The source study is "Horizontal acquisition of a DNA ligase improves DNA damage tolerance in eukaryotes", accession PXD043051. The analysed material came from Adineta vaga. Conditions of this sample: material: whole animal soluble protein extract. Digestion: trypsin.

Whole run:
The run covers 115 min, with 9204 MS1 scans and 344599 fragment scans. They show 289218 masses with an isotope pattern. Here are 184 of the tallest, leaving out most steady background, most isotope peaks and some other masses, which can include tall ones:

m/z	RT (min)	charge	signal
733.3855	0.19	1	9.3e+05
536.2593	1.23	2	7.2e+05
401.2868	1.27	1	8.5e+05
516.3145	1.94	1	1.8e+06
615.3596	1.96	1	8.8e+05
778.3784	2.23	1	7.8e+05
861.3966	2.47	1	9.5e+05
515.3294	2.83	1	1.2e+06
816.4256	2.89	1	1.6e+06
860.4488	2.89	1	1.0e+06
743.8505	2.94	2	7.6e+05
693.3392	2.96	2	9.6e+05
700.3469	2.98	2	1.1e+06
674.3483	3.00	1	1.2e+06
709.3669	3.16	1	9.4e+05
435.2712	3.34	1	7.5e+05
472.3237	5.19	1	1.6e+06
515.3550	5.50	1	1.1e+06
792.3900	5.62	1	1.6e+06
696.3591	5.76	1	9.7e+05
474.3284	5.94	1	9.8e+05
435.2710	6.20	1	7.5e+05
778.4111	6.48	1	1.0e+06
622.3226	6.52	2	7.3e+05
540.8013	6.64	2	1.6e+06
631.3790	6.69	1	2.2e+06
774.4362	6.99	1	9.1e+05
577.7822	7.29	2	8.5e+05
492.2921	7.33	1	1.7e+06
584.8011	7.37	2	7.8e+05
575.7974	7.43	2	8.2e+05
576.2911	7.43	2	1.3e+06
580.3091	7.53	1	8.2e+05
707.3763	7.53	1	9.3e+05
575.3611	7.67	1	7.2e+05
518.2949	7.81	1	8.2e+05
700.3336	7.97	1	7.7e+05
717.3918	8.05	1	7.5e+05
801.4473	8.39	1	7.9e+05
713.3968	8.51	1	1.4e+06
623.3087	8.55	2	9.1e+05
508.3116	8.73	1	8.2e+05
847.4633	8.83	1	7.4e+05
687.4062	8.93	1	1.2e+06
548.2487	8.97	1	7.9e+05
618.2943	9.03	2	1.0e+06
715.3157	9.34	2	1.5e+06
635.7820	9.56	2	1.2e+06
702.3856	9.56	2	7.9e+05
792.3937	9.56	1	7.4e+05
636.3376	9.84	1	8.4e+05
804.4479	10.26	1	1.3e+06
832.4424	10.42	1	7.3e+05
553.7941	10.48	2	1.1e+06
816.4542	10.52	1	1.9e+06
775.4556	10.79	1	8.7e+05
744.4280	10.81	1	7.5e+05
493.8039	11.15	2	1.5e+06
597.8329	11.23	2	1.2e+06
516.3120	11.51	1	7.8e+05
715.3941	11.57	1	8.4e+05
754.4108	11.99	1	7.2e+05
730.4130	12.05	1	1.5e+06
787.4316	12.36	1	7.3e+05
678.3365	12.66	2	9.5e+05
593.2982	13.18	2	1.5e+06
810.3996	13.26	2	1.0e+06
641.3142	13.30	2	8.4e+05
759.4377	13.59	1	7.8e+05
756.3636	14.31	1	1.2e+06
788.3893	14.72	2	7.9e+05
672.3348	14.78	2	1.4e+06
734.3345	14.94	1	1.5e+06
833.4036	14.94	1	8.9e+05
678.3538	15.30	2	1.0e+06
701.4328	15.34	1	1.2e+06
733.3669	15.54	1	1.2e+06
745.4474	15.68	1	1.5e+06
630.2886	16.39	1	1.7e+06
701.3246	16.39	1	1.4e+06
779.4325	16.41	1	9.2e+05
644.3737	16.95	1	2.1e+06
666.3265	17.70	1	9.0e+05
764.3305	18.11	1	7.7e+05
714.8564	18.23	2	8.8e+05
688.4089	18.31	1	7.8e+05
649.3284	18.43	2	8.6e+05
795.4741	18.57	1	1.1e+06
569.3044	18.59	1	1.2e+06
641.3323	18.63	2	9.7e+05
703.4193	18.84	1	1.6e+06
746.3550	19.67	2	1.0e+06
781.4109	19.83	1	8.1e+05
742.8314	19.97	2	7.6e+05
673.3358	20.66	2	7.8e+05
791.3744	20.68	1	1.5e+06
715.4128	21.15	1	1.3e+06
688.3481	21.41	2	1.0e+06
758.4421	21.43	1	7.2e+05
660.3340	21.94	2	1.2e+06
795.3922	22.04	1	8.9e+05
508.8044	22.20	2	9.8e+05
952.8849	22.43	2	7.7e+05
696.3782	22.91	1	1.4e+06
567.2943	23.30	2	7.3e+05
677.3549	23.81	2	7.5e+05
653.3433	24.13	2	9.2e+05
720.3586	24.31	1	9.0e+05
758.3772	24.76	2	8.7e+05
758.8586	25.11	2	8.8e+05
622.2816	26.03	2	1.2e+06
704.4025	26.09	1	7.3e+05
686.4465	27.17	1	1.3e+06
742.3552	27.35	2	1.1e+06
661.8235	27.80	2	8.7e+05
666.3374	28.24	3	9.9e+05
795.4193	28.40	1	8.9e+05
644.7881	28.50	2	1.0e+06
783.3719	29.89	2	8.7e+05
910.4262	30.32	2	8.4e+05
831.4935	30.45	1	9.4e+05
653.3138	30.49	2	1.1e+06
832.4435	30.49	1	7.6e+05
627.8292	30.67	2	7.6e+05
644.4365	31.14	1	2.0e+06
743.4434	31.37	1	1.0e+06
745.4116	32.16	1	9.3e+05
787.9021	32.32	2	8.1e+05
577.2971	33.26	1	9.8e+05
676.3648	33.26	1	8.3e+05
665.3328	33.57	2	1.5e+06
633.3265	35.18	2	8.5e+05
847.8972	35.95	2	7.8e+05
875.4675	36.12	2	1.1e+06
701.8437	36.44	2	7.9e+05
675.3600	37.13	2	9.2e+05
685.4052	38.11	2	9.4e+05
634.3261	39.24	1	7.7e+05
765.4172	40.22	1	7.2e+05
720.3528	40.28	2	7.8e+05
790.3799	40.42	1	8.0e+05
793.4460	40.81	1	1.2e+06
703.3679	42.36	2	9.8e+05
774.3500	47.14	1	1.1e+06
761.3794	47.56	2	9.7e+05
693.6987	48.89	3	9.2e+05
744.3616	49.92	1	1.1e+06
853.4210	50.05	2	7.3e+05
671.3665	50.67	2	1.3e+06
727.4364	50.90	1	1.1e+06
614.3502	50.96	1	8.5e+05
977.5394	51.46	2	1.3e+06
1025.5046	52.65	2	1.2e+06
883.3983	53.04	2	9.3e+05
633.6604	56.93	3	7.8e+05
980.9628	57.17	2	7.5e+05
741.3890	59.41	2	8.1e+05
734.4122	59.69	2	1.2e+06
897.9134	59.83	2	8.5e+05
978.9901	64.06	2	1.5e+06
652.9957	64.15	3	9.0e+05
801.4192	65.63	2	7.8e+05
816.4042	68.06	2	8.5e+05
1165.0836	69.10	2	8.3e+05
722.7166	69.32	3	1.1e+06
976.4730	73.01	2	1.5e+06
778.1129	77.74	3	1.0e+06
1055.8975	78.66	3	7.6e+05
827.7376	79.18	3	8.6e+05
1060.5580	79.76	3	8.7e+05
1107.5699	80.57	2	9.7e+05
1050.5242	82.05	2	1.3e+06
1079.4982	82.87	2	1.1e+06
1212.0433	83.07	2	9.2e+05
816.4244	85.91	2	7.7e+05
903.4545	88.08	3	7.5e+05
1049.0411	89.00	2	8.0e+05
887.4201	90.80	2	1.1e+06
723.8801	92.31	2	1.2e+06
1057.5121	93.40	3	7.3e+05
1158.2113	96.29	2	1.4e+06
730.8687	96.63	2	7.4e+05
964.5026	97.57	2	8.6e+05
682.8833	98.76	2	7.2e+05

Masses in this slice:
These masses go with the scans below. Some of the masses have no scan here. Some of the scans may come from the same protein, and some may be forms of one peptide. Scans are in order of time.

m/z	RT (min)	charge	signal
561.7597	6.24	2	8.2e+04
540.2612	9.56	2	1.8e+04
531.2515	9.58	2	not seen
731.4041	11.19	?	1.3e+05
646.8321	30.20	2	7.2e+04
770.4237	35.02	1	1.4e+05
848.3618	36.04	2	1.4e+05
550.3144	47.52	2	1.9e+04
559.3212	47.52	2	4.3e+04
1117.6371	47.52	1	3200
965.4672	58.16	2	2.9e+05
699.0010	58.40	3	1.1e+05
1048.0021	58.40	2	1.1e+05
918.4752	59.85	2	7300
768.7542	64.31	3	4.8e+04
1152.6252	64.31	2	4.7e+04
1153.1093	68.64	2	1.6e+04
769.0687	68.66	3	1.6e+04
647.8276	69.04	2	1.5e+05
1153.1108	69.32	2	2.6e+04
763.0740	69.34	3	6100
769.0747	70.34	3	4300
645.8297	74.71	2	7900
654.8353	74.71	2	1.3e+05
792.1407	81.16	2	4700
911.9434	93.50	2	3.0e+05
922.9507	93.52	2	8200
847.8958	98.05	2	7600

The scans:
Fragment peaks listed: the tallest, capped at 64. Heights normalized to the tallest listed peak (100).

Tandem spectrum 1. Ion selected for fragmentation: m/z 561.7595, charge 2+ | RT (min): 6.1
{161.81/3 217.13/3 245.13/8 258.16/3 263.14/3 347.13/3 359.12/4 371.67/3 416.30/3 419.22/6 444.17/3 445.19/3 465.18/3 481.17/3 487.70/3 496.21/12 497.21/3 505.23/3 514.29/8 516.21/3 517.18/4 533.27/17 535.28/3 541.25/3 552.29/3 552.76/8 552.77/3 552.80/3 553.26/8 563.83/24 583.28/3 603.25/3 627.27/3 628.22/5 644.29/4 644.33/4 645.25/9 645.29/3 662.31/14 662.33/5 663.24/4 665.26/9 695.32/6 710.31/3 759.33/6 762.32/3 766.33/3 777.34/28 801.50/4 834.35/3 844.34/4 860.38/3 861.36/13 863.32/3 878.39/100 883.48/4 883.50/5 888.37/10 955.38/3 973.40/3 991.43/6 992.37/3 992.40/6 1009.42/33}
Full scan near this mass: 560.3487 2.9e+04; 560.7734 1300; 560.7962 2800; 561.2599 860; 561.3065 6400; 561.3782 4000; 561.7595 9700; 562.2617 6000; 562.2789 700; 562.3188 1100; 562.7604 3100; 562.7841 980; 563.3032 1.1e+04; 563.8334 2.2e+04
Putative peptide: IMTDENGQSK
Confidence: firm
Lower-ranked matches: none
Marked peaks:
- 217.13: a2+
- 245.13: b2+
- 359.12: int DEN
- 419.22: y4+
- 496.21: y9-H2O++
- 533.27: y5+
- 552.76: p-H2O++
- 553.26: p-H2O++ iso1
- 644.29: y6-H2O+
- 645.29: y6-NH3+
- 662.31: y6+
- 759.33: y7-H2O+
- 777.34: y7+
- 860.38: y8-H2O+
- 861.36: y8-NH3+
- 878.39: y8+
- 991.43: y9-H2O+
- 992.40: y9-NH3+
- 1009.42: y9+

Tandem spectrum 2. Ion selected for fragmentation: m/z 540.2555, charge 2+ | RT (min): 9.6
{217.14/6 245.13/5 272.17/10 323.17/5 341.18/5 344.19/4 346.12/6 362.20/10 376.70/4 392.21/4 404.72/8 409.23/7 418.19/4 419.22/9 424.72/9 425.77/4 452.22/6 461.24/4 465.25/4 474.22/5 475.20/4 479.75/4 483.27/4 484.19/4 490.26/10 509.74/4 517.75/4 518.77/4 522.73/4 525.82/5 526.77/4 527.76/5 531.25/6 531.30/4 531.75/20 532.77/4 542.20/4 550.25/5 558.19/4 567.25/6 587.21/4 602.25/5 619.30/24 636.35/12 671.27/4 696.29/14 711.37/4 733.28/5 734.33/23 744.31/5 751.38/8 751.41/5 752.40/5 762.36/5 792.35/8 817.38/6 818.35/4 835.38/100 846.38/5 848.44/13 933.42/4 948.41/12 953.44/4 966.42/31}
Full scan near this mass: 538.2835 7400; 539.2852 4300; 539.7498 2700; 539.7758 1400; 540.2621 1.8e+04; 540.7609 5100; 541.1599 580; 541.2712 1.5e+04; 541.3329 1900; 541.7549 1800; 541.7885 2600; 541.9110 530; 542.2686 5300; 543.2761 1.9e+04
Putative peptide: IMTDEAGQSK
Confidence: firm
Lower-ranked matches: none
Marked peaks:
- 217.14: a2+
- 245.13: b2+
- 344.19: y3-H2O+
- 346.12: int TDE
- 362.20: y3+
- 418.19: y8++
- 419.22: y4+
- 475.20: y9-NH3++
- 490.26: y5+
- 531.25: p-H2O++
- 531.75: p-NH3++
- 619.30: y6+
- 734.33: y7+
- 817.38: y8-H2O+
- 818.35: y8-NH3+
- 835.38: y8+
- 948.41: y9-H2O+
- 966.42: y9+

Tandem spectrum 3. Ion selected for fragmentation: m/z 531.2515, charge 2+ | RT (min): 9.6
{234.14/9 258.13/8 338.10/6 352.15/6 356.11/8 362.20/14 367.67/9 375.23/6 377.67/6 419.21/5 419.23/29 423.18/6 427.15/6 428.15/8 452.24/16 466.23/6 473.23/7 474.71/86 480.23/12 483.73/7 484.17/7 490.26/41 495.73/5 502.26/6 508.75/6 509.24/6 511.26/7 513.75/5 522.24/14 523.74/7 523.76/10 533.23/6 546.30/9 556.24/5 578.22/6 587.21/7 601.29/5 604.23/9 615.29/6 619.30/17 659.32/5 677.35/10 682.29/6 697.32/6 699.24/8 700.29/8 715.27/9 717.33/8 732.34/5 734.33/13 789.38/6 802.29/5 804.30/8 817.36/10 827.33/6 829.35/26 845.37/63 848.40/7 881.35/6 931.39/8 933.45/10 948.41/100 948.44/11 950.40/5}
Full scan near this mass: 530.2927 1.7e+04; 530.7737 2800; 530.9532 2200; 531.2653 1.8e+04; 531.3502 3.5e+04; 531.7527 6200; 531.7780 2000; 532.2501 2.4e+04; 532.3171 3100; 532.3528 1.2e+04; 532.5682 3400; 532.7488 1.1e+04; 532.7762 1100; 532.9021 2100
Against scan 2, this peptide measures about 18.01 Da lighter. Shared peaks include scan 2's y3+, y4+, y5+, y6+ and y7+. Moved by the same mass: that scan's y8+ to 817.36, y9+ to 948.41.
Putative peptide: IMT(-18.01)DEAGQSK
Confidence: good
Lower-ranked matches: none
Marked peaks:
- 234.14: y2+
- 362.20: y3+
- 367.67: y7++
- 419.23: y4+
- 473.23: y5-NH3+
- 474.71: y9++
- 490.26: y5+
- 522.24: p-H2O++
- 601.29: y6-H2O+
- 619.30: y6+
- 682.29: b7-H2O+
- 700.29: b7+
- 734.33: y7+
- 817.36: y8+
- 931.39: y9-NH3+
- 948.41: y9+

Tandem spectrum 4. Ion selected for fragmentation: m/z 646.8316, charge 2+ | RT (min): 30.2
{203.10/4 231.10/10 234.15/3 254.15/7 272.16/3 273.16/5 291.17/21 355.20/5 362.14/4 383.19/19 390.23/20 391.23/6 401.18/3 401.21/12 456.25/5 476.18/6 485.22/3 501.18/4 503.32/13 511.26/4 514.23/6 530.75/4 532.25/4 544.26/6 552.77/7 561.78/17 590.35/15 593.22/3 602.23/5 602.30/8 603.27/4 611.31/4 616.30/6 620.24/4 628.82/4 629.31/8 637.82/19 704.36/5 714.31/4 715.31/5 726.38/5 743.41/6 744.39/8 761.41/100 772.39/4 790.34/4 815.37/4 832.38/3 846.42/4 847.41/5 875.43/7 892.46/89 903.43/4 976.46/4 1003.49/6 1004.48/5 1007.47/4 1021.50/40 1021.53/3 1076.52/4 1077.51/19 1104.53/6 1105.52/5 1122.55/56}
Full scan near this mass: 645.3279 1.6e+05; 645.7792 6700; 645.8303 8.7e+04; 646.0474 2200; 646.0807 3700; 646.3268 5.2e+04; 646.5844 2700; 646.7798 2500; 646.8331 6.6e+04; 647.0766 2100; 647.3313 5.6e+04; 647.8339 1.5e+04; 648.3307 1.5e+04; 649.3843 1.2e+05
Putative peptide: AVTEMNGSIVGSK
Confidence: firm
Lower-ranked matches: none
Marked peaks:
- 203.10: int TE-CO
- 231.10: int TE
- 234.15: y2+
- 254.15: b3-H2O+
- 272.16: b3+
- 273.16: y3-H2O+
- 291.17: y3+
- 362.14: int TEM
- 383.19: b4-H2O+
- 390.23: y4+
- 401.21: b4+
- 503.32: y5+
- 511.26: y10++
- 514.23: b5-H2O+
- 532.25: b5+
- 552.77: y11-H2O++
- 561.78: y11++
- 590.35: y6+
- 602.30: y12-H2O++
- 611.31: y12++
- 637.82: p-H2O++
- 743.41: y8-H2O+
- 744.39: y8-NH3+
- 761.41: y8+
- 790.34: b8+
- 875.43: y9-NH3+
- 892.46: y9+
- 903.43: b9+
- 1003.49: y10-H2O+
- 1004.48: y10-NH3+
- 1021.50: y10+
- 1104.53: y11-H2O+
- 1105.52: y11-NH3+
- 1122.55: y11+

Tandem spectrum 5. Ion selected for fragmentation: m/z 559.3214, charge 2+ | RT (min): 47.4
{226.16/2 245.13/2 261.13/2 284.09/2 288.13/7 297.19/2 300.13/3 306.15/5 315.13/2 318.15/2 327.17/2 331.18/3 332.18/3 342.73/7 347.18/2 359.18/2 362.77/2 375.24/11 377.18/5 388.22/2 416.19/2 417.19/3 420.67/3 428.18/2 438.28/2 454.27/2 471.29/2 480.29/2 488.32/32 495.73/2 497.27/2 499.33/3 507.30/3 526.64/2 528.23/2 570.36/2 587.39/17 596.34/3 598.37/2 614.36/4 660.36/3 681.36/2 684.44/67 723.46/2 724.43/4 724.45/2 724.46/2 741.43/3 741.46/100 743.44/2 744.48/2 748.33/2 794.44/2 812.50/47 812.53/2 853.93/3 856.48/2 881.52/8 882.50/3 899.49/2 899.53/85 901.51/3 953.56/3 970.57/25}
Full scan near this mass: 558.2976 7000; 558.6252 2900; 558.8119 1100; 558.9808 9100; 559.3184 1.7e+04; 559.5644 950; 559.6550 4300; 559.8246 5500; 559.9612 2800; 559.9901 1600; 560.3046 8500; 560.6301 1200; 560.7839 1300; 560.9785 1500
Putative peptide: FASAGPVLSIR
Confidence: firm
Lower-ranked matches: none
Marked peaks:
- 288.13: b3-H2O+
- 306.15: b3+
- 342.73: y6++
- 359.18: b4-H2O+
- 375.24: y3+
- 377.18: b4+
- 416.19: b5-H2O+
- 471.29: y4-NH3+
- 488.32: y4+
- 570.36: y5-NH3+
- 587.39: y5+
- 684.44: y6+
- 723.46: y7-H2O+
- 724.43: y7-NH3+
- 741.46: y7+
- 812.50: y8+
- 881.52: y9-H2O+
- 882.50: y9-NH3+
- 899.53: y9+
- 970.57: y10+

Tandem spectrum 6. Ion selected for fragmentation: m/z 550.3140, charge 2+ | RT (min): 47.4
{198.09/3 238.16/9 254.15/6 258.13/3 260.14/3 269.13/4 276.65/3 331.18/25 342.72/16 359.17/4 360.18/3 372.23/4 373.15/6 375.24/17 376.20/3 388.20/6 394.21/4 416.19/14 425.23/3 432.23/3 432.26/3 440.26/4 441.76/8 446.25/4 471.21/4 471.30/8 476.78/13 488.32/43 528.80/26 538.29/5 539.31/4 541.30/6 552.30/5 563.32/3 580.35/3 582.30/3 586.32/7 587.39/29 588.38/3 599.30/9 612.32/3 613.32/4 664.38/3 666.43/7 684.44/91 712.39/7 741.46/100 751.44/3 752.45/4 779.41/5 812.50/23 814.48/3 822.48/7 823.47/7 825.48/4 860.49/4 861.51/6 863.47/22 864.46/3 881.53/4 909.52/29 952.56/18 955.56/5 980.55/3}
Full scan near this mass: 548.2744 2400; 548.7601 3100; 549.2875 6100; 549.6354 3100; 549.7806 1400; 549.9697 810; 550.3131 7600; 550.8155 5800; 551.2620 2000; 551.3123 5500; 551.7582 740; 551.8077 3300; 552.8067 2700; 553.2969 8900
Relative to scan 5, this peptide measures about 18.01 Da lighter. The peaks in common include that scan's y3+, y4+, y5+, y6+, y6++, y7+ and y8+. Shifted by that mass: that scan's b4+ to 359.17, y9+ to 881.53, y10+ to 952.56.
Putative peptide: FAS(-18.01)AGPVLSIR
Confidence: good
Lower-ranked matches: none
Marked peaks:
- 198.09: int S(-18.01)AG
- 254.15: int GPV
- 260.14: a3+
- 269.13: int AS(-18.01)AG
- 331.18: a4+
- 342.72: y6++
- 359.17: b4+
- 375.24: y3+
- 416.19: b5+
- 432.26: y9-H2O++
- 471.30: y4-NH3+
- 476.78: y10++
- 488.32: y4+
- 587.39: y5+
- 612.32: b7+
- 666.43: y6-H2O+
- 684.44: y6+
- 741.46: y7+
- 812.50: y8+
- 881.53: y9+
- 952.56: y10+

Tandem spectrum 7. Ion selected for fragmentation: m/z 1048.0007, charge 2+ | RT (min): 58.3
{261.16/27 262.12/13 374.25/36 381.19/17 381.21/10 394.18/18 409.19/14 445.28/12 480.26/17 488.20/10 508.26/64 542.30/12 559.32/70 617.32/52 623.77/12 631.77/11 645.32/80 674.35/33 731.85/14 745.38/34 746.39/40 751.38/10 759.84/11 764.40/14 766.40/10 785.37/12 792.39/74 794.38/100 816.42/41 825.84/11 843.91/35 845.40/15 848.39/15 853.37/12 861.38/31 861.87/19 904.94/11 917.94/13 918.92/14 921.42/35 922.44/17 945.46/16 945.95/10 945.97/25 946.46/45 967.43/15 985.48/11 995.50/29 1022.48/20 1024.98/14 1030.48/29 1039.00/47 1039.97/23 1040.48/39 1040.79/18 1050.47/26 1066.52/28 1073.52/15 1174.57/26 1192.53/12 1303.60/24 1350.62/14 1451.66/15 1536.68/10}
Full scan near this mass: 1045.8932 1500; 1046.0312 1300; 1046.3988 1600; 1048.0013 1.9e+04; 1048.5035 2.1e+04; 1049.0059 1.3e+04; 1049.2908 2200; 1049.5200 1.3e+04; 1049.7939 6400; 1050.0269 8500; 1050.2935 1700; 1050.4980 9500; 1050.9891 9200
Putative peptide: GFGFVHFETQEAADNAINK
Confidence: firm
Lower-ranked matches: none
Marked peaks:
- 261.16: y2+
- 262.12: b3+
- 374.25: y3+
- 381.19: a4+
- 409.19: b4+
- 445.28: y4+
- 488.20: int ETQE
- 508.26: b5+
- 542.30: y5-NH3+
- 559.32: y5+
- 617.32: a6+
- 631.77: b11-NH3++
- 645.32: b6+
- 674.35: y6+
- 745.38: y7+
- 759.84: b14-H2O++
- 785.37: y14-H2O++
- 792.39: b7+
- 794.38: y14++
- 816.42: y8+
- 843.91: y15++
- 861.38: b16++
- 917.94: b17++
- 921.42: b8+
- 945.46: y9+
- 945.95: y17++
- 1022.48: b9+
- 1039.00: p-H2O++
- 1073.52: y10+
- 1174.57: y11+
- 1303.60: y12+
- 1350.62: b12+
- 1536.68: b14+

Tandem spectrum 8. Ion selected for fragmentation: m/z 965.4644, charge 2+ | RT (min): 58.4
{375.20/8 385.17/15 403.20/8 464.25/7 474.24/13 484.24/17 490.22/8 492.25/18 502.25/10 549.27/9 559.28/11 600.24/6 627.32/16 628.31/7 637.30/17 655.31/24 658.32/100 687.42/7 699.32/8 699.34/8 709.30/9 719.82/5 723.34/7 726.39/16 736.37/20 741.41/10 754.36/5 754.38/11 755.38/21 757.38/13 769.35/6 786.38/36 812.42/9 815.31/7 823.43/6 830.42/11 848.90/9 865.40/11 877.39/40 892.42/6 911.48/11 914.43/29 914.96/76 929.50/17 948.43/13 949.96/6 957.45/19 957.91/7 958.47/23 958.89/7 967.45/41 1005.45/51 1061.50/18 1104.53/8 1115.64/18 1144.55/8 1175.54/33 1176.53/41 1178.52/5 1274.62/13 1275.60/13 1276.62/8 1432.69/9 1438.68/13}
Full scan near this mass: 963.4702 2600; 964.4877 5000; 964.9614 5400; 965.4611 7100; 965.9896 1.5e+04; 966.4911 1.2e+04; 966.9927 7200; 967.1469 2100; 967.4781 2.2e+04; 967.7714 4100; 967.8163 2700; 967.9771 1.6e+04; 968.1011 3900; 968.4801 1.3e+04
Putative peptide: SLGYAYVDFQQPADAER
Confidence: good
Lower-ranked matches: none
Marked peaks:
- 375.20: y3+
- 403.20: b4-H2O+
- 464.25: a5+
- 474.24: b5-H2O+
- 490.22: y4+
- 492.25: b5+
- 627.32: a6+
- 637.30: b6-H2O+
- 655.31: b6+
- 658.32: y6+
- 726.39: a7+
- 736.37: b7-H2O+
- 754.38: b7+
- 769.35: y7-NH3+
- 786.38: y7+
- 865.40: y15++
- 914.43: y8+
- 1061.50: y9+
- 1144.55: b10+
- 1176.53: y10+
- 1275.60: y11+
- 1438.68: y12+

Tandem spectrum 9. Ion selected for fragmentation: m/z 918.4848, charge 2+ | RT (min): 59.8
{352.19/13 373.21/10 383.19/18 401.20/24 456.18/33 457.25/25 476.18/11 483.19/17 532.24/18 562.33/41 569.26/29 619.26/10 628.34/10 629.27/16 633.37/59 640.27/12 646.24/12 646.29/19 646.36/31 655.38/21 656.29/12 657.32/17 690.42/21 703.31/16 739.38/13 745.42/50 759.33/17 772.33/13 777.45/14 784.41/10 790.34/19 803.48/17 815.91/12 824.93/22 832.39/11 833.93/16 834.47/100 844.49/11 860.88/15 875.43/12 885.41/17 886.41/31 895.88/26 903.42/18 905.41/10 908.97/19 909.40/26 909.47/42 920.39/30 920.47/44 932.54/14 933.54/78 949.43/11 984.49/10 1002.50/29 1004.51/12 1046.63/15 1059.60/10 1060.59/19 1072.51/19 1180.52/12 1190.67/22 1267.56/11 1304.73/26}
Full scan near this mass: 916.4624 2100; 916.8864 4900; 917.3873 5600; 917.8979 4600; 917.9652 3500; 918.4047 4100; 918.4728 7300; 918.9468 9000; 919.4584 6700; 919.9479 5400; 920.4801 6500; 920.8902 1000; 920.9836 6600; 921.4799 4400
Relative to scan 4, this peptide measures about 543.31 Da heavier. Shared peaks include that scan's b4+, b5+, b8+ and b9+. Shifted by that mass: scan 4's y2+ to 777.45 (y7+ here), y3+ to 834.47 (y8+ here), y4+ to 933.54 (y9+ here), y5+ to 1046.63 (y10+ here), y8+ to 1304.73 (y13+ here).
Putative peptide: AVTEMNGSIVGSKPLYVA
Confidence: firm
Lower-ranked matches: none
Marked peaks:
- 352.19: y3+
- 383.19: b4-H2O+
- 401.20: b4+
- 476.18: int TEMN
- 532.24: b5+
- 562.33: y5+
- 646.29: b6+
- 690.42: y6+
- 703.31: b7+
- 772.33: b8-H2O+
- 777.45: y7+
- 790.34: b8+
- 815.91: b16-NH3++
- 834.47: y8+
- 875.43: a9+
- 885.41: b9-H2O+
- 886.41: b9-NH3+
- 903.42: b9+
- 909.47: p-H2O++
- 933.54: y9+
- 984.49: b10-H2O+
- 1002.50: b10+
- 1046.63: y10+
- 1190.67: y12+
- 1304.73: y13+

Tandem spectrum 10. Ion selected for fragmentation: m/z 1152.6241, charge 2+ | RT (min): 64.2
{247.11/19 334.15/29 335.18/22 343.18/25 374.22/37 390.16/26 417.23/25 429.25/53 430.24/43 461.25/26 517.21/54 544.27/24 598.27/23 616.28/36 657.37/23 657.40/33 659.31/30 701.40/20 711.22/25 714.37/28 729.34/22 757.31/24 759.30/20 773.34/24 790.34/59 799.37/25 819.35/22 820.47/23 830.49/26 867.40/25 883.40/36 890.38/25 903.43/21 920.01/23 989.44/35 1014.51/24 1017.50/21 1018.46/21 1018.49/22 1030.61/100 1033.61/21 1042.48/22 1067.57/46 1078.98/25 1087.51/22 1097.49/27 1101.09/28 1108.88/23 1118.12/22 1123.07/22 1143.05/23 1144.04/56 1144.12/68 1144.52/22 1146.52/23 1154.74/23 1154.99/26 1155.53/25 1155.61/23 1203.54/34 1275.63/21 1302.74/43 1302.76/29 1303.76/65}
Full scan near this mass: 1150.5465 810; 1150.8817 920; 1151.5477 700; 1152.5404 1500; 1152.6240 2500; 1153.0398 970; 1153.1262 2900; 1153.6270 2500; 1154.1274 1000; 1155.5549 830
Relative to scan 9, this peptide measures about 468.28 Da heavier. The peaks in common include scan 9's b8+ and b9+. Shifted by that mass: scan 9's y3+ to 820.47 (y7+ here), y5+ to 1030.61 (y9+ here), y8+ to 1302.76 (y12+ here).
Putative peptide: AVTEMNGSIVGSKPLYVALAQR
Confidence: good
Lower-ranked matches: none
Marked peaks:
- 374.22: y3+
- 657.40: y6+
- 790.34: b8+
- 820.47: y7+
- 903.43: b9+
- 1030.61: y9+
- 1067.57: y20++
- 1144.12: p-NH3++
- 1302.76: y12+

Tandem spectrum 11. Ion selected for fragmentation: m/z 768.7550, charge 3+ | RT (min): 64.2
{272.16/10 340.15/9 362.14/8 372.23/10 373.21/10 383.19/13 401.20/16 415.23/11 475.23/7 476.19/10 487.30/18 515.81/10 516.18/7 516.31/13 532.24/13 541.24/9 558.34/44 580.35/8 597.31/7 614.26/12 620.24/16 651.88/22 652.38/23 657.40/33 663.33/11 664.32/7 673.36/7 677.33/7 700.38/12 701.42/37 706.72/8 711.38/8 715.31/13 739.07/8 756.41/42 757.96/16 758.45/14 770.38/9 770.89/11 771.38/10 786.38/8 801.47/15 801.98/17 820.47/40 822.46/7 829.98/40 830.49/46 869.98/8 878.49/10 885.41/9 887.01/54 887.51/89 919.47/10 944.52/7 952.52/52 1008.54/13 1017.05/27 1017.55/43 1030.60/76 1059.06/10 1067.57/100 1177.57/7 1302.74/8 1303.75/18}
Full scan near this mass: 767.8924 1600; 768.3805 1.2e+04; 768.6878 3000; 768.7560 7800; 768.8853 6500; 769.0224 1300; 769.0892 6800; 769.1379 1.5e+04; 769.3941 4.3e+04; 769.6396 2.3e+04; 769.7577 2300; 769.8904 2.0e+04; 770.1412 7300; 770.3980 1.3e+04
Same neutral mass as scan 10, at another charge and at about the same time. Shared peaks include that scan's y6+, y7+, y9+, y12+ and y20++.
Putative peptide: AVTEMNGSIVGSKPLYVALAQR
Confidence: firm
Lower-ranked matches: none
Marked peaks:
- 272.16: b3+
- 362.14: int TEM
- 383.19: b4-H2O+
- 401.20: b4+
- 487.30: y4+
- 515.81: y9++
- 516.31: y9++ iso1
- 532.24: b5+
- 558.34: y5+
- 651.88: y12++
- 652.38: y12++ iso1
- 657.40: y6+
- 701.42: y13++
- 757.96: y14++
- 801.47: y15++
- 801.98: y15++ iso1
- 820.47: y7+
- 829.98: y16++
- 830.49: y16++ iso1
- 878.49: y17-NH3++
- 885.41: b9-H2O+
- 887.01: y17++
- 887.51: y17++ iso1
- 952.52: y18++
- 1008.54: y19-NH3++
- 1017.05: y19++
- 1017.55: y19++ iso1
- 1030.60: y9+
- 1059.06: y20-NH3++
- 1067.57: y20++
- 1302.74: y12+

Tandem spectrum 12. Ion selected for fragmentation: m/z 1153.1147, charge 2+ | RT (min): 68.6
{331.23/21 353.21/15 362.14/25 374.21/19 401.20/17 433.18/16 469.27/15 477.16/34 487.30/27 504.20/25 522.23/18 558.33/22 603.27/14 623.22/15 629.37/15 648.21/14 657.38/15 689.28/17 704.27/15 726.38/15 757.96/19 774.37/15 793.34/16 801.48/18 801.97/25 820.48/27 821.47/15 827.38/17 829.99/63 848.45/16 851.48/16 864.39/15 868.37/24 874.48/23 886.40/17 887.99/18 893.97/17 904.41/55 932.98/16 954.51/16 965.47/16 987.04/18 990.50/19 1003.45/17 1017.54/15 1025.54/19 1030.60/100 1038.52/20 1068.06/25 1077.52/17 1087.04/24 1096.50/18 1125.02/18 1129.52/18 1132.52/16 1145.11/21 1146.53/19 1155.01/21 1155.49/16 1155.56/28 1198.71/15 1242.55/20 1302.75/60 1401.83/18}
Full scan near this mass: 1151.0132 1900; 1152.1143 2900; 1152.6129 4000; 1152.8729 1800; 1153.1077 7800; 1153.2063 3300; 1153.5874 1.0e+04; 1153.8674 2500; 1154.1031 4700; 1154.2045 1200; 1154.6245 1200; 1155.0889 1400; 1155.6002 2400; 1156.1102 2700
Against scan 11, this peptide measures about 0.97 Da heavier. Shared peaks include scan 11's y4+, y5+, y7+, y9+, y12+, y14++, y15++ and y16++. Shifted by that mass, divided by the ion's charge: that scan's y19++ to 1017.54, y20++ to 1068.06.
Putative peptide: AVTEMN(+0.98)GSIVGSKPLYVALAQR
Confidence: firm
Lower-ranked matches: none
Marked peaks:
- 362.14: int TEM
- 374.21: y3+
- 401.20: b4+
- 477.16: int TEMN(+0.98)
- 487.30: y4+
- 558.33: y5+
- 757.96: y14++
- 801.48: y15++
- 801.97: y15++ iso1
- 820.48: y7+
- 821.47: y16-NH3++
- 829.99: y16++
- 886.40: b9-H2O+
- 904.41: b9+
- 1017.54: y19++
- 1030.60: y9+
- 1068.06: y20++
- 1129.52: b12-H2O+
- 1302.75: y12+
- 1401.83: y13+

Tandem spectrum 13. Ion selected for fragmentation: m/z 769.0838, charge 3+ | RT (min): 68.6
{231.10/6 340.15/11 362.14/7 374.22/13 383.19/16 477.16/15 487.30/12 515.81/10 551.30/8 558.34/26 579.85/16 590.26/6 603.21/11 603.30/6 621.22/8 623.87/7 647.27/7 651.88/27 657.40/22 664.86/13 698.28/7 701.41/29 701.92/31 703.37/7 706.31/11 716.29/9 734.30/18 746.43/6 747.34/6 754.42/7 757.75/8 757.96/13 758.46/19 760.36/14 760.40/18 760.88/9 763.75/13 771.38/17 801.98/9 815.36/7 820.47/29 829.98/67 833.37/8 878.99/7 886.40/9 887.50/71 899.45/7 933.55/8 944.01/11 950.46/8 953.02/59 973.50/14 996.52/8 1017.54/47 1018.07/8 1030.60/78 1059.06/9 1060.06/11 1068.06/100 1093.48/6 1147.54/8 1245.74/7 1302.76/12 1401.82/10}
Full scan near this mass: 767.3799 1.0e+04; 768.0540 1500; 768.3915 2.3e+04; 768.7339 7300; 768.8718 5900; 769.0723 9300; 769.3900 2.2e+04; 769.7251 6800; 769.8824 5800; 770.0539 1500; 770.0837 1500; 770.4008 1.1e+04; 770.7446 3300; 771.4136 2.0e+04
The same neutral mass as scan 12, at another charge and at about the same time. The peaks in common include that scan's y7+, y9+, y12+, y13+, y14++, y16++, y19++ and y20++.
Putative peptide: AVTEMN(+0.98)GSIVGSKPLYVALAQR
Confidence: firm
Lower-ranked matches: none
Marked peaks:
- 231.10: int TE
- 362.14: int TEM
- 374.22: y3+
- 383.19: b4-H2O+
- 477.16: int TEMN(+0.98)
- 487.30: y4+
- 515.81: y9++
- 558.34: y5+
- 579.85: y10++
- 647.27: b6+
- 651.88: y12++
- 657.40: y6+
- 701.41: y13++
- 701.92: y13++ iso1
- 757.96: y14++
- 758.46: y14++ iso1
- 820.47: y7+
- 829.98: y16++
- 878.99: y17-NH3++
- 886.40: b9-H2O+
- 887.50: y17++
- 933.55: y8+
- 944.01: y18-H2O++
- 953.02: y18++
- 1017.54: y19++
- 1030.60: y9+
- 1059.06: y20-H2O++
- 1068.06: y20++
- 1147.54: b12+
- 1245.74: y11+
- 1302.76: y12+
- 1401.82: y13+

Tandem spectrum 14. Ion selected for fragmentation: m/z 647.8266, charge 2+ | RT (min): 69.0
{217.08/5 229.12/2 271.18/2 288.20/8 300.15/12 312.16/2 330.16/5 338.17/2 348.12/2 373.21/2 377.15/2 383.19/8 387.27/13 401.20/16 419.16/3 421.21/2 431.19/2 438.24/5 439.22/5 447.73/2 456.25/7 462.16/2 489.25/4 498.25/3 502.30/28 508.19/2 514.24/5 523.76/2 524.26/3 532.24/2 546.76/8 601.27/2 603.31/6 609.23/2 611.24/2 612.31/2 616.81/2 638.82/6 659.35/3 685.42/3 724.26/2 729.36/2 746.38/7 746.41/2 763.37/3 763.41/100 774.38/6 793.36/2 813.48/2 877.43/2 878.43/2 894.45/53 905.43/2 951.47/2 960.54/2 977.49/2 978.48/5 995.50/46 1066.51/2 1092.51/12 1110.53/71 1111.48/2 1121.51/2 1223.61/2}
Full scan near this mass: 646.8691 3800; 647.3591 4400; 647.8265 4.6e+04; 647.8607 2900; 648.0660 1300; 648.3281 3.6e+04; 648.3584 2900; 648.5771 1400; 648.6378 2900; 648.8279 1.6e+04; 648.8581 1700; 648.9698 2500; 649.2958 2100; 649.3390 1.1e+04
Putative peptide: ALDTMNFDVLR
Confidence: firm
Lower-ranked matches: none
Marked peaks:
- 217.08: int DT
- 229.12: int LD
- 271.18: y2-NH3+
- 288.20: y2+
- 300.15: b3+
- 312.16: int LDT-H2O
- 330.16: int LDT
- 348.12: int DTM
- 373.21: y6-H2O++
- 377.15: int NFD
- 383.19: b4-H2O+
- 387.27: y3+
- 401.20: b4+
- 447.73: y7++
- 462.16: int DTMN
- 489.25: y8-H2O++
- 498.25: y8++
- 502.30: y4+
- 508.19: int MNFD
- 514.24: b5-H2O+
- 532.24: b5+
- 546.76: y9-H2O++
- 603.31: y10-H2O++
- 612.31: y10++
- 638.82: p-H2O++
- 746.38: y6-NH3+
- 763.41: y6+
- 793.36: b7+
- 877.43: y7-NH3+
- 878.43: y7-NH3+ iso1
- 894.45: y7+
- 977.49: y8-H2O+
- 978.48: y8-NH3+
- 995.50: y8+
- 1092.51: y9-H2O+
- 1110.53: y9+
- 1223.61: y10+

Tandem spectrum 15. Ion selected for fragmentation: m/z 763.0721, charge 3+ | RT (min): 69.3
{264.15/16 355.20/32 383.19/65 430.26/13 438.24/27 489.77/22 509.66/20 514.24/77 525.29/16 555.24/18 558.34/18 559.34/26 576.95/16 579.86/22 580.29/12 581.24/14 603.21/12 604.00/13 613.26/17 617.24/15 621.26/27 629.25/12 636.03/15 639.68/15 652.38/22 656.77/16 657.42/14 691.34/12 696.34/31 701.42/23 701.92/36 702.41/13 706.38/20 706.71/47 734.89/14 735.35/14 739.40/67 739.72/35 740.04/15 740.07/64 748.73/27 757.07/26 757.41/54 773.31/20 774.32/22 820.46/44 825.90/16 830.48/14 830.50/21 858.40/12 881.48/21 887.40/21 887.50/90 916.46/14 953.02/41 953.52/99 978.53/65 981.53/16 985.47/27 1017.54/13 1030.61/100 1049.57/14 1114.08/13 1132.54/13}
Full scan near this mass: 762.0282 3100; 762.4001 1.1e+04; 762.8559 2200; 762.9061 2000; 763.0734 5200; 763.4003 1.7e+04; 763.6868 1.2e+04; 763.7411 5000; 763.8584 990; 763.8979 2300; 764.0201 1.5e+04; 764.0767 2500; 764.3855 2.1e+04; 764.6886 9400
Putative peptide: AVTEMN(-17.03)GSIVGSKPLYVALAQR
Confidence: speculative
Lower-ranked matches: none
Marked peaks:
- 383.19: b4-H2O+
- 514.24: b5-H2O+
- 558.34: y5+
- 579.86: y10++
- 629.25: b6+
- 701.42: y13++
- 701.92: y13++ iso1
- 739.40: y21+++
- 757.07: p-H2O+++
- 757.41: p-NH3+++
- 773.31: b8+
- 820.46: y7+
- 985.47: b10+
- 1030.61: y9+

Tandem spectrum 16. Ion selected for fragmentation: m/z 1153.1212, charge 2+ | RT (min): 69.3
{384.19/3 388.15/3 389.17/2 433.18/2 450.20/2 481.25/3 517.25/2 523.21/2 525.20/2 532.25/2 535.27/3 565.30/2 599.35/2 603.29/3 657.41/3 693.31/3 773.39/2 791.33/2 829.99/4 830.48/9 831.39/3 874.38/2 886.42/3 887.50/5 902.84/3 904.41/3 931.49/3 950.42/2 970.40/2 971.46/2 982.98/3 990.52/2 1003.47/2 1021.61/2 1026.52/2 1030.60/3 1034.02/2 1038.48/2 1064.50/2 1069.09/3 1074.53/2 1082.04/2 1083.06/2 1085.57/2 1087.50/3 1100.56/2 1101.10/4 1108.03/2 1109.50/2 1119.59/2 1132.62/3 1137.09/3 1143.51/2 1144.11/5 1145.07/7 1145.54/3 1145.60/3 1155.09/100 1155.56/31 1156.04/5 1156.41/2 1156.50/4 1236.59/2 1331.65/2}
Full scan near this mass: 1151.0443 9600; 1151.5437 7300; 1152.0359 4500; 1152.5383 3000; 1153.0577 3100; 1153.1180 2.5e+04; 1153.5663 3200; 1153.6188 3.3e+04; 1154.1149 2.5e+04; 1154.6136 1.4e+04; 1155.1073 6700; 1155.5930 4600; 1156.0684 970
The same neutral mass as scan 13, at another charge. Shared peaks include scan 13's y6+, y9+, y16++ and y17++.
Putative peptide: AVTEMN(+0.98)GSIVGSKPLYVALAQR
Confidence: tentative
Lower-ranked matches: none
Marked peaks:
- 657.41: y6+
- 791.33: b8+
- 829.99: y16++
- 887.50: y17++
- 904.41: b9+
- 1003.47: b10+
- 1030.60: y9+
- 1144.11: p-H2O++

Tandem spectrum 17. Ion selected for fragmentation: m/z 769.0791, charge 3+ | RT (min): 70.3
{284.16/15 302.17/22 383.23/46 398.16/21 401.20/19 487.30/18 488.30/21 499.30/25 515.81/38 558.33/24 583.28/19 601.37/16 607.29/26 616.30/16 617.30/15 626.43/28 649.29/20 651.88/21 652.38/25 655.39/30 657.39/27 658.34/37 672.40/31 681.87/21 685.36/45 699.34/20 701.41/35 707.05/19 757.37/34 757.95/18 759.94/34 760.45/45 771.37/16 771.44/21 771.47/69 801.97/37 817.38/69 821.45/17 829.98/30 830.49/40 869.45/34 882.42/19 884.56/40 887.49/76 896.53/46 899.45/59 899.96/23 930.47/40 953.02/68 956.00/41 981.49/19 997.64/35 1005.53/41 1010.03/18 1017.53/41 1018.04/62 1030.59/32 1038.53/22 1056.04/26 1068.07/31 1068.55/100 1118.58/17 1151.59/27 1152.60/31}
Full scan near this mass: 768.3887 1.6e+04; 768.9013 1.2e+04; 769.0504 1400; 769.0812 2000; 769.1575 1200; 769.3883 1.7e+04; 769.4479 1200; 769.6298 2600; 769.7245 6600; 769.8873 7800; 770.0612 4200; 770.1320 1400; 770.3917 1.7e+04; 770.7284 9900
The same neutral mass as scan 12, in a different charge state, but 2 min later. Shared peaks include scan 12's b4+, y4+, y5+, y9+, y14++, y16++, y19++ and y20++.
Putative peptide: AVTEMN(+0.98)GSIVGSKPLYVALAQR
Confidence: good
Lower-ranked matches: none
Marked peaks:
- 401.20: b4+
- 487.30: y4+
- 515.81: y9++
- 558.33: y5+
- 651.88: y12++
- 652.38: y12++ iso1
- 657.39: y6+
- 701.41: y13++
- 757.95: y14++
- 829.98: y16++
- 830.49: y16++ iso1
- 887.49: y17++
- 953.02: y18++
- 1017.53: y19++
- 1018.04: y19++ iso1
- 1030.59: y9+
- 1068.07: y20++

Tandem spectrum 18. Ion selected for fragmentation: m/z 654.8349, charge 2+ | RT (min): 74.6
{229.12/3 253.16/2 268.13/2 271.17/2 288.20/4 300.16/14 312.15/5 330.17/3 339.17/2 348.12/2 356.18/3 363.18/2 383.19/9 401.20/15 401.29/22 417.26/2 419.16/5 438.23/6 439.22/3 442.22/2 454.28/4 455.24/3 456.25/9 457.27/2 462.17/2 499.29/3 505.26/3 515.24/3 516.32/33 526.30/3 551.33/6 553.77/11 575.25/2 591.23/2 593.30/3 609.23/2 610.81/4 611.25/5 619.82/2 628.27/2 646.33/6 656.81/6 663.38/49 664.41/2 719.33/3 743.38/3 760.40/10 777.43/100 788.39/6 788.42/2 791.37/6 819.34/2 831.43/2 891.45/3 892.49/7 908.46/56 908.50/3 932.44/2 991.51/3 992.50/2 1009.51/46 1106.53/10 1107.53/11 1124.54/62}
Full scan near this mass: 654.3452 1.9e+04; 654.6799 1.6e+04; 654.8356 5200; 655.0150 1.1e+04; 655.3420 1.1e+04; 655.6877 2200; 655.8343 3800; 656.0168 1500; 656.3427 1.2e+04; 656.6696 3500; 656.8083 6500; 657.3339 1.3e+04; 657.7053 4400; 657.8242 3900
Putative peptide: ALDTMNFDLLR
Confidence: firm
Lower-ranked matches: none
Marked peaks:
- 229.12: int LD
- 271.17: y2-NH3+
- 288.20: y2+
- 300.16: b3+
- 312.15: int LDT-H2O
- 330.17: int LDT
- 348.12: int DTM
- 383.19: b4-H2O+
- 401.20: b4+
- 401.29: y3+
- 462.17: int DTMN
- 499.29: y4-NH3+
- 505.26: y8++
- 516.32: y4+
- 553.77: y9-H2O++
- 628.27: b6-H2O+
- 663.38: y5+
- 760.40: y6-NH3+
- 777.43: y6+
- 891.45: y7-NH3+
- 908.46: y7+
- 991.51: y8-H2O+
- 992.50: y8-NH3+
- 1009.51: y8+
- 1106.53: y9-H2O+
- 1107.53: y9-H2O+ iso1
- 1124.54: y9+

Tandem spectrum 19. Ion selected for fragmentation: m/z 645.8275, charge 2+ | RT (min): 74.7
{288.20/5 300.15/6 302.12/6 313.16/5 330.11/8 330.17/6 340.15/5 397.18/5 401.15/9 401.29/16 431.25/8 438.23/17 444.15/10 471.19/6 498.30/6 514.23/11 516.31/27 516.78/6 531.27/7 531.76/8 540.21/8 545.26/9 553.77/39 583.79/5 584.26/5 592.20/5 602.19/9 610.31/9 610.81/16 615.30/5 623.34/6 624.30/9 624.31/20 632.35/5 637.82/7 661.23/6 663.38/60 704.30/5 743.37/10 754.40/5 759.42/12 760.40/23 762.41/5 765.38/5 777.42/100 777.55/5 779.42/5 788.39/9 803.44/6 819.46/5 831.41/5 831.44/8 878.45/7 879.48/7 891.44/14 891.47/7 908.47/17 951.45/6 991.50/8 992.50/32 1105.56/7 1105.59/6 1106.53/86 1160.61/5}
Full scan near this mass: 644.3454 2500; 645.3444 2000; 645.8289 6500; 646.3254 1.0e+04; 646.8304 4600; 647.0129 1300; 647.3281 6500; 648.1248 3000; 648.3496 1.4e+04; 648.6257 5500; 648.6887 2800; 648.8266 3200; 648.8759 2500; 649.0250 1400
Compared with scan 18, this peptide measures about 18.01 Da lighter. Shared peaks include scan 18's b3+, y2+, y3+, y4+, y5+, y6+ and y7+. Shifted by that mass: scan 18's y8+ to 991.50, y9+ to 1106.53.
Putative peptide: ALDT(-18.01)MNFDLLR
Confidence: good
Lower-ranked matches: none
Marked peaks:
- 288.20: y2+
- 300.15: b3+
- 330.11: int DT(-18.01)M
- 401.29: y3+
- 444.15: int DT(-18.01)MN
- 498.30: y4-H2O+
- 514.23: b5+
- 516.31: y4+
- 545.26: y9-NH3++
- 553.77: y9++
- 610.31: y10++
- 663.38: y5+
- 759.42: y6-H2O+
- 760.40: y6-NH3+
- 777.42: y6+
- 891.44: y7-NH3+
- 908.47: y7+
- 991.50: y8+
- 1106.53: y9+

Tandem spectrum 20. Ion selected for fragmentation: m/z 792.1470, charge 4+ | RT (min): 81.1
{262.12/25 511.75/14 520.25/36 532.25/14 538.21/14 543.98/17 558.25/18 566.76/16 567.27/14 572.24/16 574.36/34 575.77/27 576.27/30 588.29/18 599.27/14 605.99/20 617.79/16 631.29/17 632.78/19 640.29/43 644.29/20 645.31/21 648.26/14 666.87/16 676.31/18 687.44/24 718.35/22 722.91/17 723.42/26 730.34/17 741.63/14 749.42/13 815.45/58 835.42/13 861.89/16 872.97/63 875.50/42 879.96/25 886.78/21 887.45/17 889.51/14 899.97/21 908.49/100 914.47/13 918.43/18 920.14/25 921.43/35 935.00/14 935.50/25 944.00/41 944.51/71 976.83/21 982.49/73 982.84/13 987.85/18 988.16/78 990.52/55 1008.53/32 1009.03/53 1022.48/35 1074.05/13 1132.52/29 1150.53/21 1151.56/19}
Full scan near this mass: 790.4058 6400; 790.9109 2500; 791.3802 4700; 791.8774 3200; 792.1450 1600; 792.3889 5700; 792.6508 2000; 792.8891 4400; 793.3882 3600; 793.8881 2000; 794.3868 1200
Against scan 7, the neutral mass is about 1070.57 Da heavier. Shared peaks include scan 7's b3+, b6+, b8+ and b9+.
Putative peptide: GFGFVHFETQEAADNAINKVN(+0.98)GMLLADKK
Confidence: good
Lower-ranked matches: none
Marked peaks:
- 262.12: b3+
- 511.75: b9++
- 543.98: y15+++
- 566.76: b10-H2O++
- 574.36: y5+
- 575.77: b10++
- 576.27: b10++ iso1
- 605.99: y17+++
- 631.29: b11-H2O++
- 640.29: b11++
- 645.31: b6+
- 687.44: y6+
- 722.91: y13++
- 723.42: y13++ iso1
- 749.42: y14-H2O++
- 815.45: y15++
- 872.97: y16++
- 875.50: y8+
- 886.78: y24+++
- 899.97: y17-NH3++
- 908.49: y17++
- 921.43: b8+
- 935.00: y18-H2O++
- 935.50: y18-NH3++
- 944.00: y18++
- 944.51: y18++ iso1
- 990.52: y9+
- 1008.53: y19++
- 1009.03: y19++ iso1
- 1022.48: b9+
- 1132.52: b10-H2O+
- 1150.53: b10+

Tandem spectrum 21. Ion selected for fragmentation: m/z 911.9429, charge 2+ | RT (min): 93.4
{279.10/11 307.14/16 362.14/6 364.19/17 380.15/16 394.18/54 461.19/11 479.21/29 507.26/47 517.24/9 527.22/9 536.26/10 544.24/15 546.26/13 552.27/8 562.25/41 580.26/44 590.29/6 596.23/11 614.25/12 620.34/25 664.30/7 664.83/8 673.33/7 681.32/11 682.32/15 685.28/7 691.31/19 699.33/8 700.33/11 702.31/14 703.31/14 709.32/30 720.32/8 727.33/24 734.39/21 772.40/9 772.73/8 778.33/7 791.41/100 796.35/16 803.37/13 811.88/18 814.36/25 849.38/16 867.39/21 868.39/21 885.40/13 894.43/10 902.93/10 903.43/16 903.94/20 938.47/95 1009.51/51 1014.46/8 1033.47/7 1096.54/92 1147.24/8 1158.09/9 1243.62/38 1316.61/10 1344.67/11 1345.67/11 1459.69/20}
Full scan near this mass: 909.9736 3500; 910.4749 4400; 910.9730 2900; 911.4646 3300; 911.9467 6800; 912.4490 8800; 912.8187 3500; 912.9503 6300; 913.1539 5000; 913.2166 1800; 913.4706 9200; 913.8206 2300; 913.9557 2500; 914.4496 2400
Putative peptide: SLYDTFSAFGNILSC(+57.02)K
Confidence: firm
Lower-ranked matches: none
Marked peaks:
- 279.10: int YD
- 307.14: y2+
- 364.19: b3+
- 394.18: y3+
- 479.21: b4+
- 507.26: y4+
- 527.22: int YDTF
- 552.27: a5+
- 562.25: b5-H2O+
- 580.26: b5+
- 620.34: y5+
- 699.33: a6+
- 709.32: b6-H2O+
- 727.33: b6+
- 734.39: y6+
- 791.41: y7+
- 796.35: b7-H2O+
- 803.37: y14-NH3++
- 811.88: y14++
- 814.36: b7+
- 867.39: b8-H2O+
- 868.39: b8-H2O+ iso1
- 885.40: b8+
- 902.93: p-H2O++
- 903.43: p-NH3++
- 903.94: p-NH3++ iso1
- 938.47: y8+
- 1009.51: y9+
- 1014.46: b9-H2O+
- 1096.54: y10+
- 1243.62: y11+
- 1316.61: b12+
- 1344.67: y12+
- 1345.67: y12+ iso1
- 1459.69: y13+

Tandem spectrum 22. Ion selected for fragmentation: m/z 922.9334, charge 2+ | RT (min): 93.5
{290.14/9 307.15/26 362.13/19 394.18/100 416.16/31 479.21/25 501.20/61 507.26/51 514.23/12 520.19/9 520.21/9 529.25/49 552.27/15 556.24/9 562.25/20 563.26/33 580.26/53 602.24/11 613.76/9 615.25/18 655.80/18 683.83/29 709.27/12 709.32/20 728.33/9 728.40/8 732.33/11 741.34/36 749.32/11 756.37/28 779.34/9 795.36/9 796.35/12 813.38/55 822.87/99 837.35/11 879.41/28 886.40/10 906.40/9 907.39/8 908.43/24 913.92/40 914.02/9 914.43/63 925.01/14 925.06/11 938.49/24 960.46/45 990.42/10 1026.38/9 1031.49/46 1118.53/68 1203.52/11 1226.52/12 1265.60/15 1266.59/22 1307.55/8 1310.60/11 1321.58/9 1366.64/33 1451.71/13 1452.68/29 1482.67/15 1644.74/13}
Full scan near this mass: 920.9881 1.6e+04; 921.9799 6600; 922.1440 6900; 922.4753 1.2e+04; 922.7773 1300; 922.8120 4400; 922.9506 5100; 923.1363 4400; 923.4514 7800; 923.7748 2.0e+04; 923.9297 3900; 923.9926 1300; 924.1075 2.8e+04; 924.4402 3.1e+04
Putative peptide: no confident match

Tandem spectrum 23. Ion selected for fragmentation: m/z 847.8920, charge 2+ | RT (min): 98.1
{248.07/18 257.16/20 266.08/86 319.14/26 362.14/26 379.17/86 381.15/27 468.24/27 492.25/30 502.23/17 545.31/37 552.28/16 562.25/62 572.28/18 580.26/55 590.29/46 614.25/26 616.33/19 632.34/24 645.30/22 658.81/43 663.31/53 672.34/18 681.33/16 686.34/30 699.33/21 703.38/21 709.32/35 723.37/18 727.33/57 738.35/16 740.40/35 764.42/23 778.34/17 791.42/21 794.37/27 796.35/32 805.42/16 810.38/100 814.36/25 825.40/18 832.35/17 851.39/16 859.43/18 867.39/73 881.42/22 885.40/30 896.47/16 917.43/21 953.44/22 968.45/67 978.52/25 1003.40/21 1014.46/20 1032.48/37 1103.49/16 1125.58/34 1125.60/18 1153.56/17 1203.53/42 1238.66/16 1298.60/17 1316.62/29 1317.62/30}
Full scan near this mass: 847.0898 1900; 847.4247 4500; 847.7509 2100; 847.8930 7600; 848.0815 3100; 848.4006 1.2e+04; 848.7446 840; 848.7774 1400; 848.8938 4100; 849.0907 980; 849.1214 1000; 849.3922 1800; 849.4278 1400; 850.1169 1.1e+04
Relative to scan 21, the neutral mass is about 128.10 Da lighter. Shared peaks include scan 21's b5+, b6+, b7+, b8+ and b12+. Moved by the same mass: that scan's y3+ to 266.08 (y2+ here), y4+ to 379.17 (y3+ here), y5+ to 492.25 (y4+ here), y7+ to 663.31 (y6+ here), y8+ to 810.38 (y7+ here).
Putative peptide: SLYDTFSAFGNILSC(+57.02)
Confidence: firm
Lower-ranked matches: none
Marked peaks:
- 248.07: y2-H2O+
- 266.08: y2+
- 319.14: int FGN
- 379.17: y3+
- 492.25: y4+
- 562.25: b5-H2O+
- 580.26: b5+
- 645.30: y6-H2O+
- 663.31: y6+
- 699.33: a6+
- 709.32: b6-H2O+
- 727.33: b6+
- 796.35: b7-H2O+
- 810.38: y7+
- 814.36: b7+
- 867.39: b8-H2O+
- 881.42: y8+
- 885.40: b8+
- 968.45: y9+
- 1014.46: b9-H2O+
- 1032.48: b9+
- 1203.53: b11+
- 1298.60: b12-H2O+
- 1316.62: b12+
- 1317.62: b12+ iso1

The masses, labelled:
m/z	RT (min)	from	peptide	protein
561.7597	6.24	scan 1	IMTDENGQSK	Polyadenylate-binding protein (A0A813X2Z9)
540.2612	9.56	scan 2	IMTDEAGQSK	a variant or close relative of Polyadenylate-binding protein (A0A813X2Z9)
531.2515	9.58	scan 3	IMT(-18.01)DEAGQSK	a variant or close relative of Polyadenylate-binding protein (A0A813X2Z9)
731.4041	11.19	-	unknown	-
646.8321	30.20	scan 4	AVTEMNGSIVGSK	a variant or close relative of Polyadenylate-binding protein (A0A813X2Z9)
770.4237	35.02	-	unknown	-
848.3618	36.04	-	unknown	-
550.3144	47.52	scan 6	FAS(-18.01)AGPVLSIR	Polyadenylate-binding protein (A0A813X2Z9)
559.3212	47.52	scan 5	FASAGPVLSIR	Polyadenylate-binding protein (A0A813X2Z9)
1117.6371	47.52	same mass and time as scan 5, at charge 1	FASAGPVLSIR	Polyadenylate-binding protein (A0A813X2Z9)
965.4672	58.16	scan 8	SLGYAYVDFQQPADAER	Polyadenylate-binding protein (A0A813X2Z9) (or a close relative)
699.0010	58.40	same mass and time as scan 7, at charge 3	GFGFVHFETQEAADNAINK	Polyadenylate-binding protein (A0A813X2Z9)
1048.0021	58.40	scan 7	GFGFVHFETQEAADNAINK	Polyadenylate-binding protein (A0A813X2Z9)
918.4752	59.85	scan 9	AVTEMNGSIVGSKPLYVA	a variant or close relative of Polyadenylate-binding protein (A0A813X2Z9)
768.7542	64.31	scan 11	AVTEMNGSIVGSKPLYVALAQR	a variant or close relative of Polyadenylate-binding protein (A0A813X2Z9)
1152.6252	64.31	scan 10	AVTEMNGSIVGSKPLYVALAQR	a variant or close relative of Polyadenylate-binding protein (A0A813X2Z9)
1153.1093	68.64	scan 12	AVTEMN(+0.98)GSIVGSKPLYVALAQR	a variant or close relative of Polyadenylate-binding protein (A0A813X2Z9)
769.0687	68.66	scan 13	AVTEMN(+0.98)GSIVGSKPLYVALAQR	a variant or close relative of Polyadenylate-binding protein (A0A813X2Z9)
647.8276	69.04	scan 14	ALDTMNFDVLR	a variant or close relative of Polyadenylate-binding protein (A0A813X2Z9)
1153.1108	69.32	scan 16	AVTEMN(+0.98)GSIVGSKPLYVALAQR (uncertain)	a variant or close relative of Polyadenylate-binding protein (A0A813X2Z9), if the peptide is right
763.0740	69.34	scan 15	AVTEMN(-17.03)GSIVGSKPLYVALAQR (only a guess)	a variant or close relative of Polyadenylate-binding protein (A0A813X2Z9), if the peptide is right
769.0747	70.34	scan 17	AVTEMN(+0.98)GSIVGSKPLYVALAQR	a variant or close relative of Polyadenylate-binding protein (A0A813X2Z9)
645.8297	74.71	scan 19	ALDT(-18.01)MNFDLLR	Polyadenylate-binding protein (A0A813X2Z9)
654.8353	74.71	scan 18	ALDTMNFDLLR	Polyadenylate-binding protein (A0A813X2Z9)
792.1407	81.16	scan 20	GFGFVHFETQEAADNAINKVN(+0.98)GMLLADKK	Polyadenylate-binding protein (A0A813X2Z9)
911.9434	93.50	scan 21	SLYDTFSAFGNILSC(+57.02)K	Polyadenylate-binding protein (A0A813X2Z9)
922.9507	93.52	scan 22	unknown	-
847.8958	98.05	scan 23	SLYDTFSAFGNILSC(+57.02)	Polyadenylate-binding protein (A0A813X2Z9)

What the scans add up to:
- Scans 1, 2, 3, 4, 5, 6, 7, 8, 9, 10, 11, 12, 13, 14, 17, 18, 19, 20, 21 and 23: 13 peptides of Polyadenylate-binding protein (IZO911_LOCUS37954, A0A813X2Z9, Adineta steineri) or of its close relatives. Scans 15 and 16 may belong here too.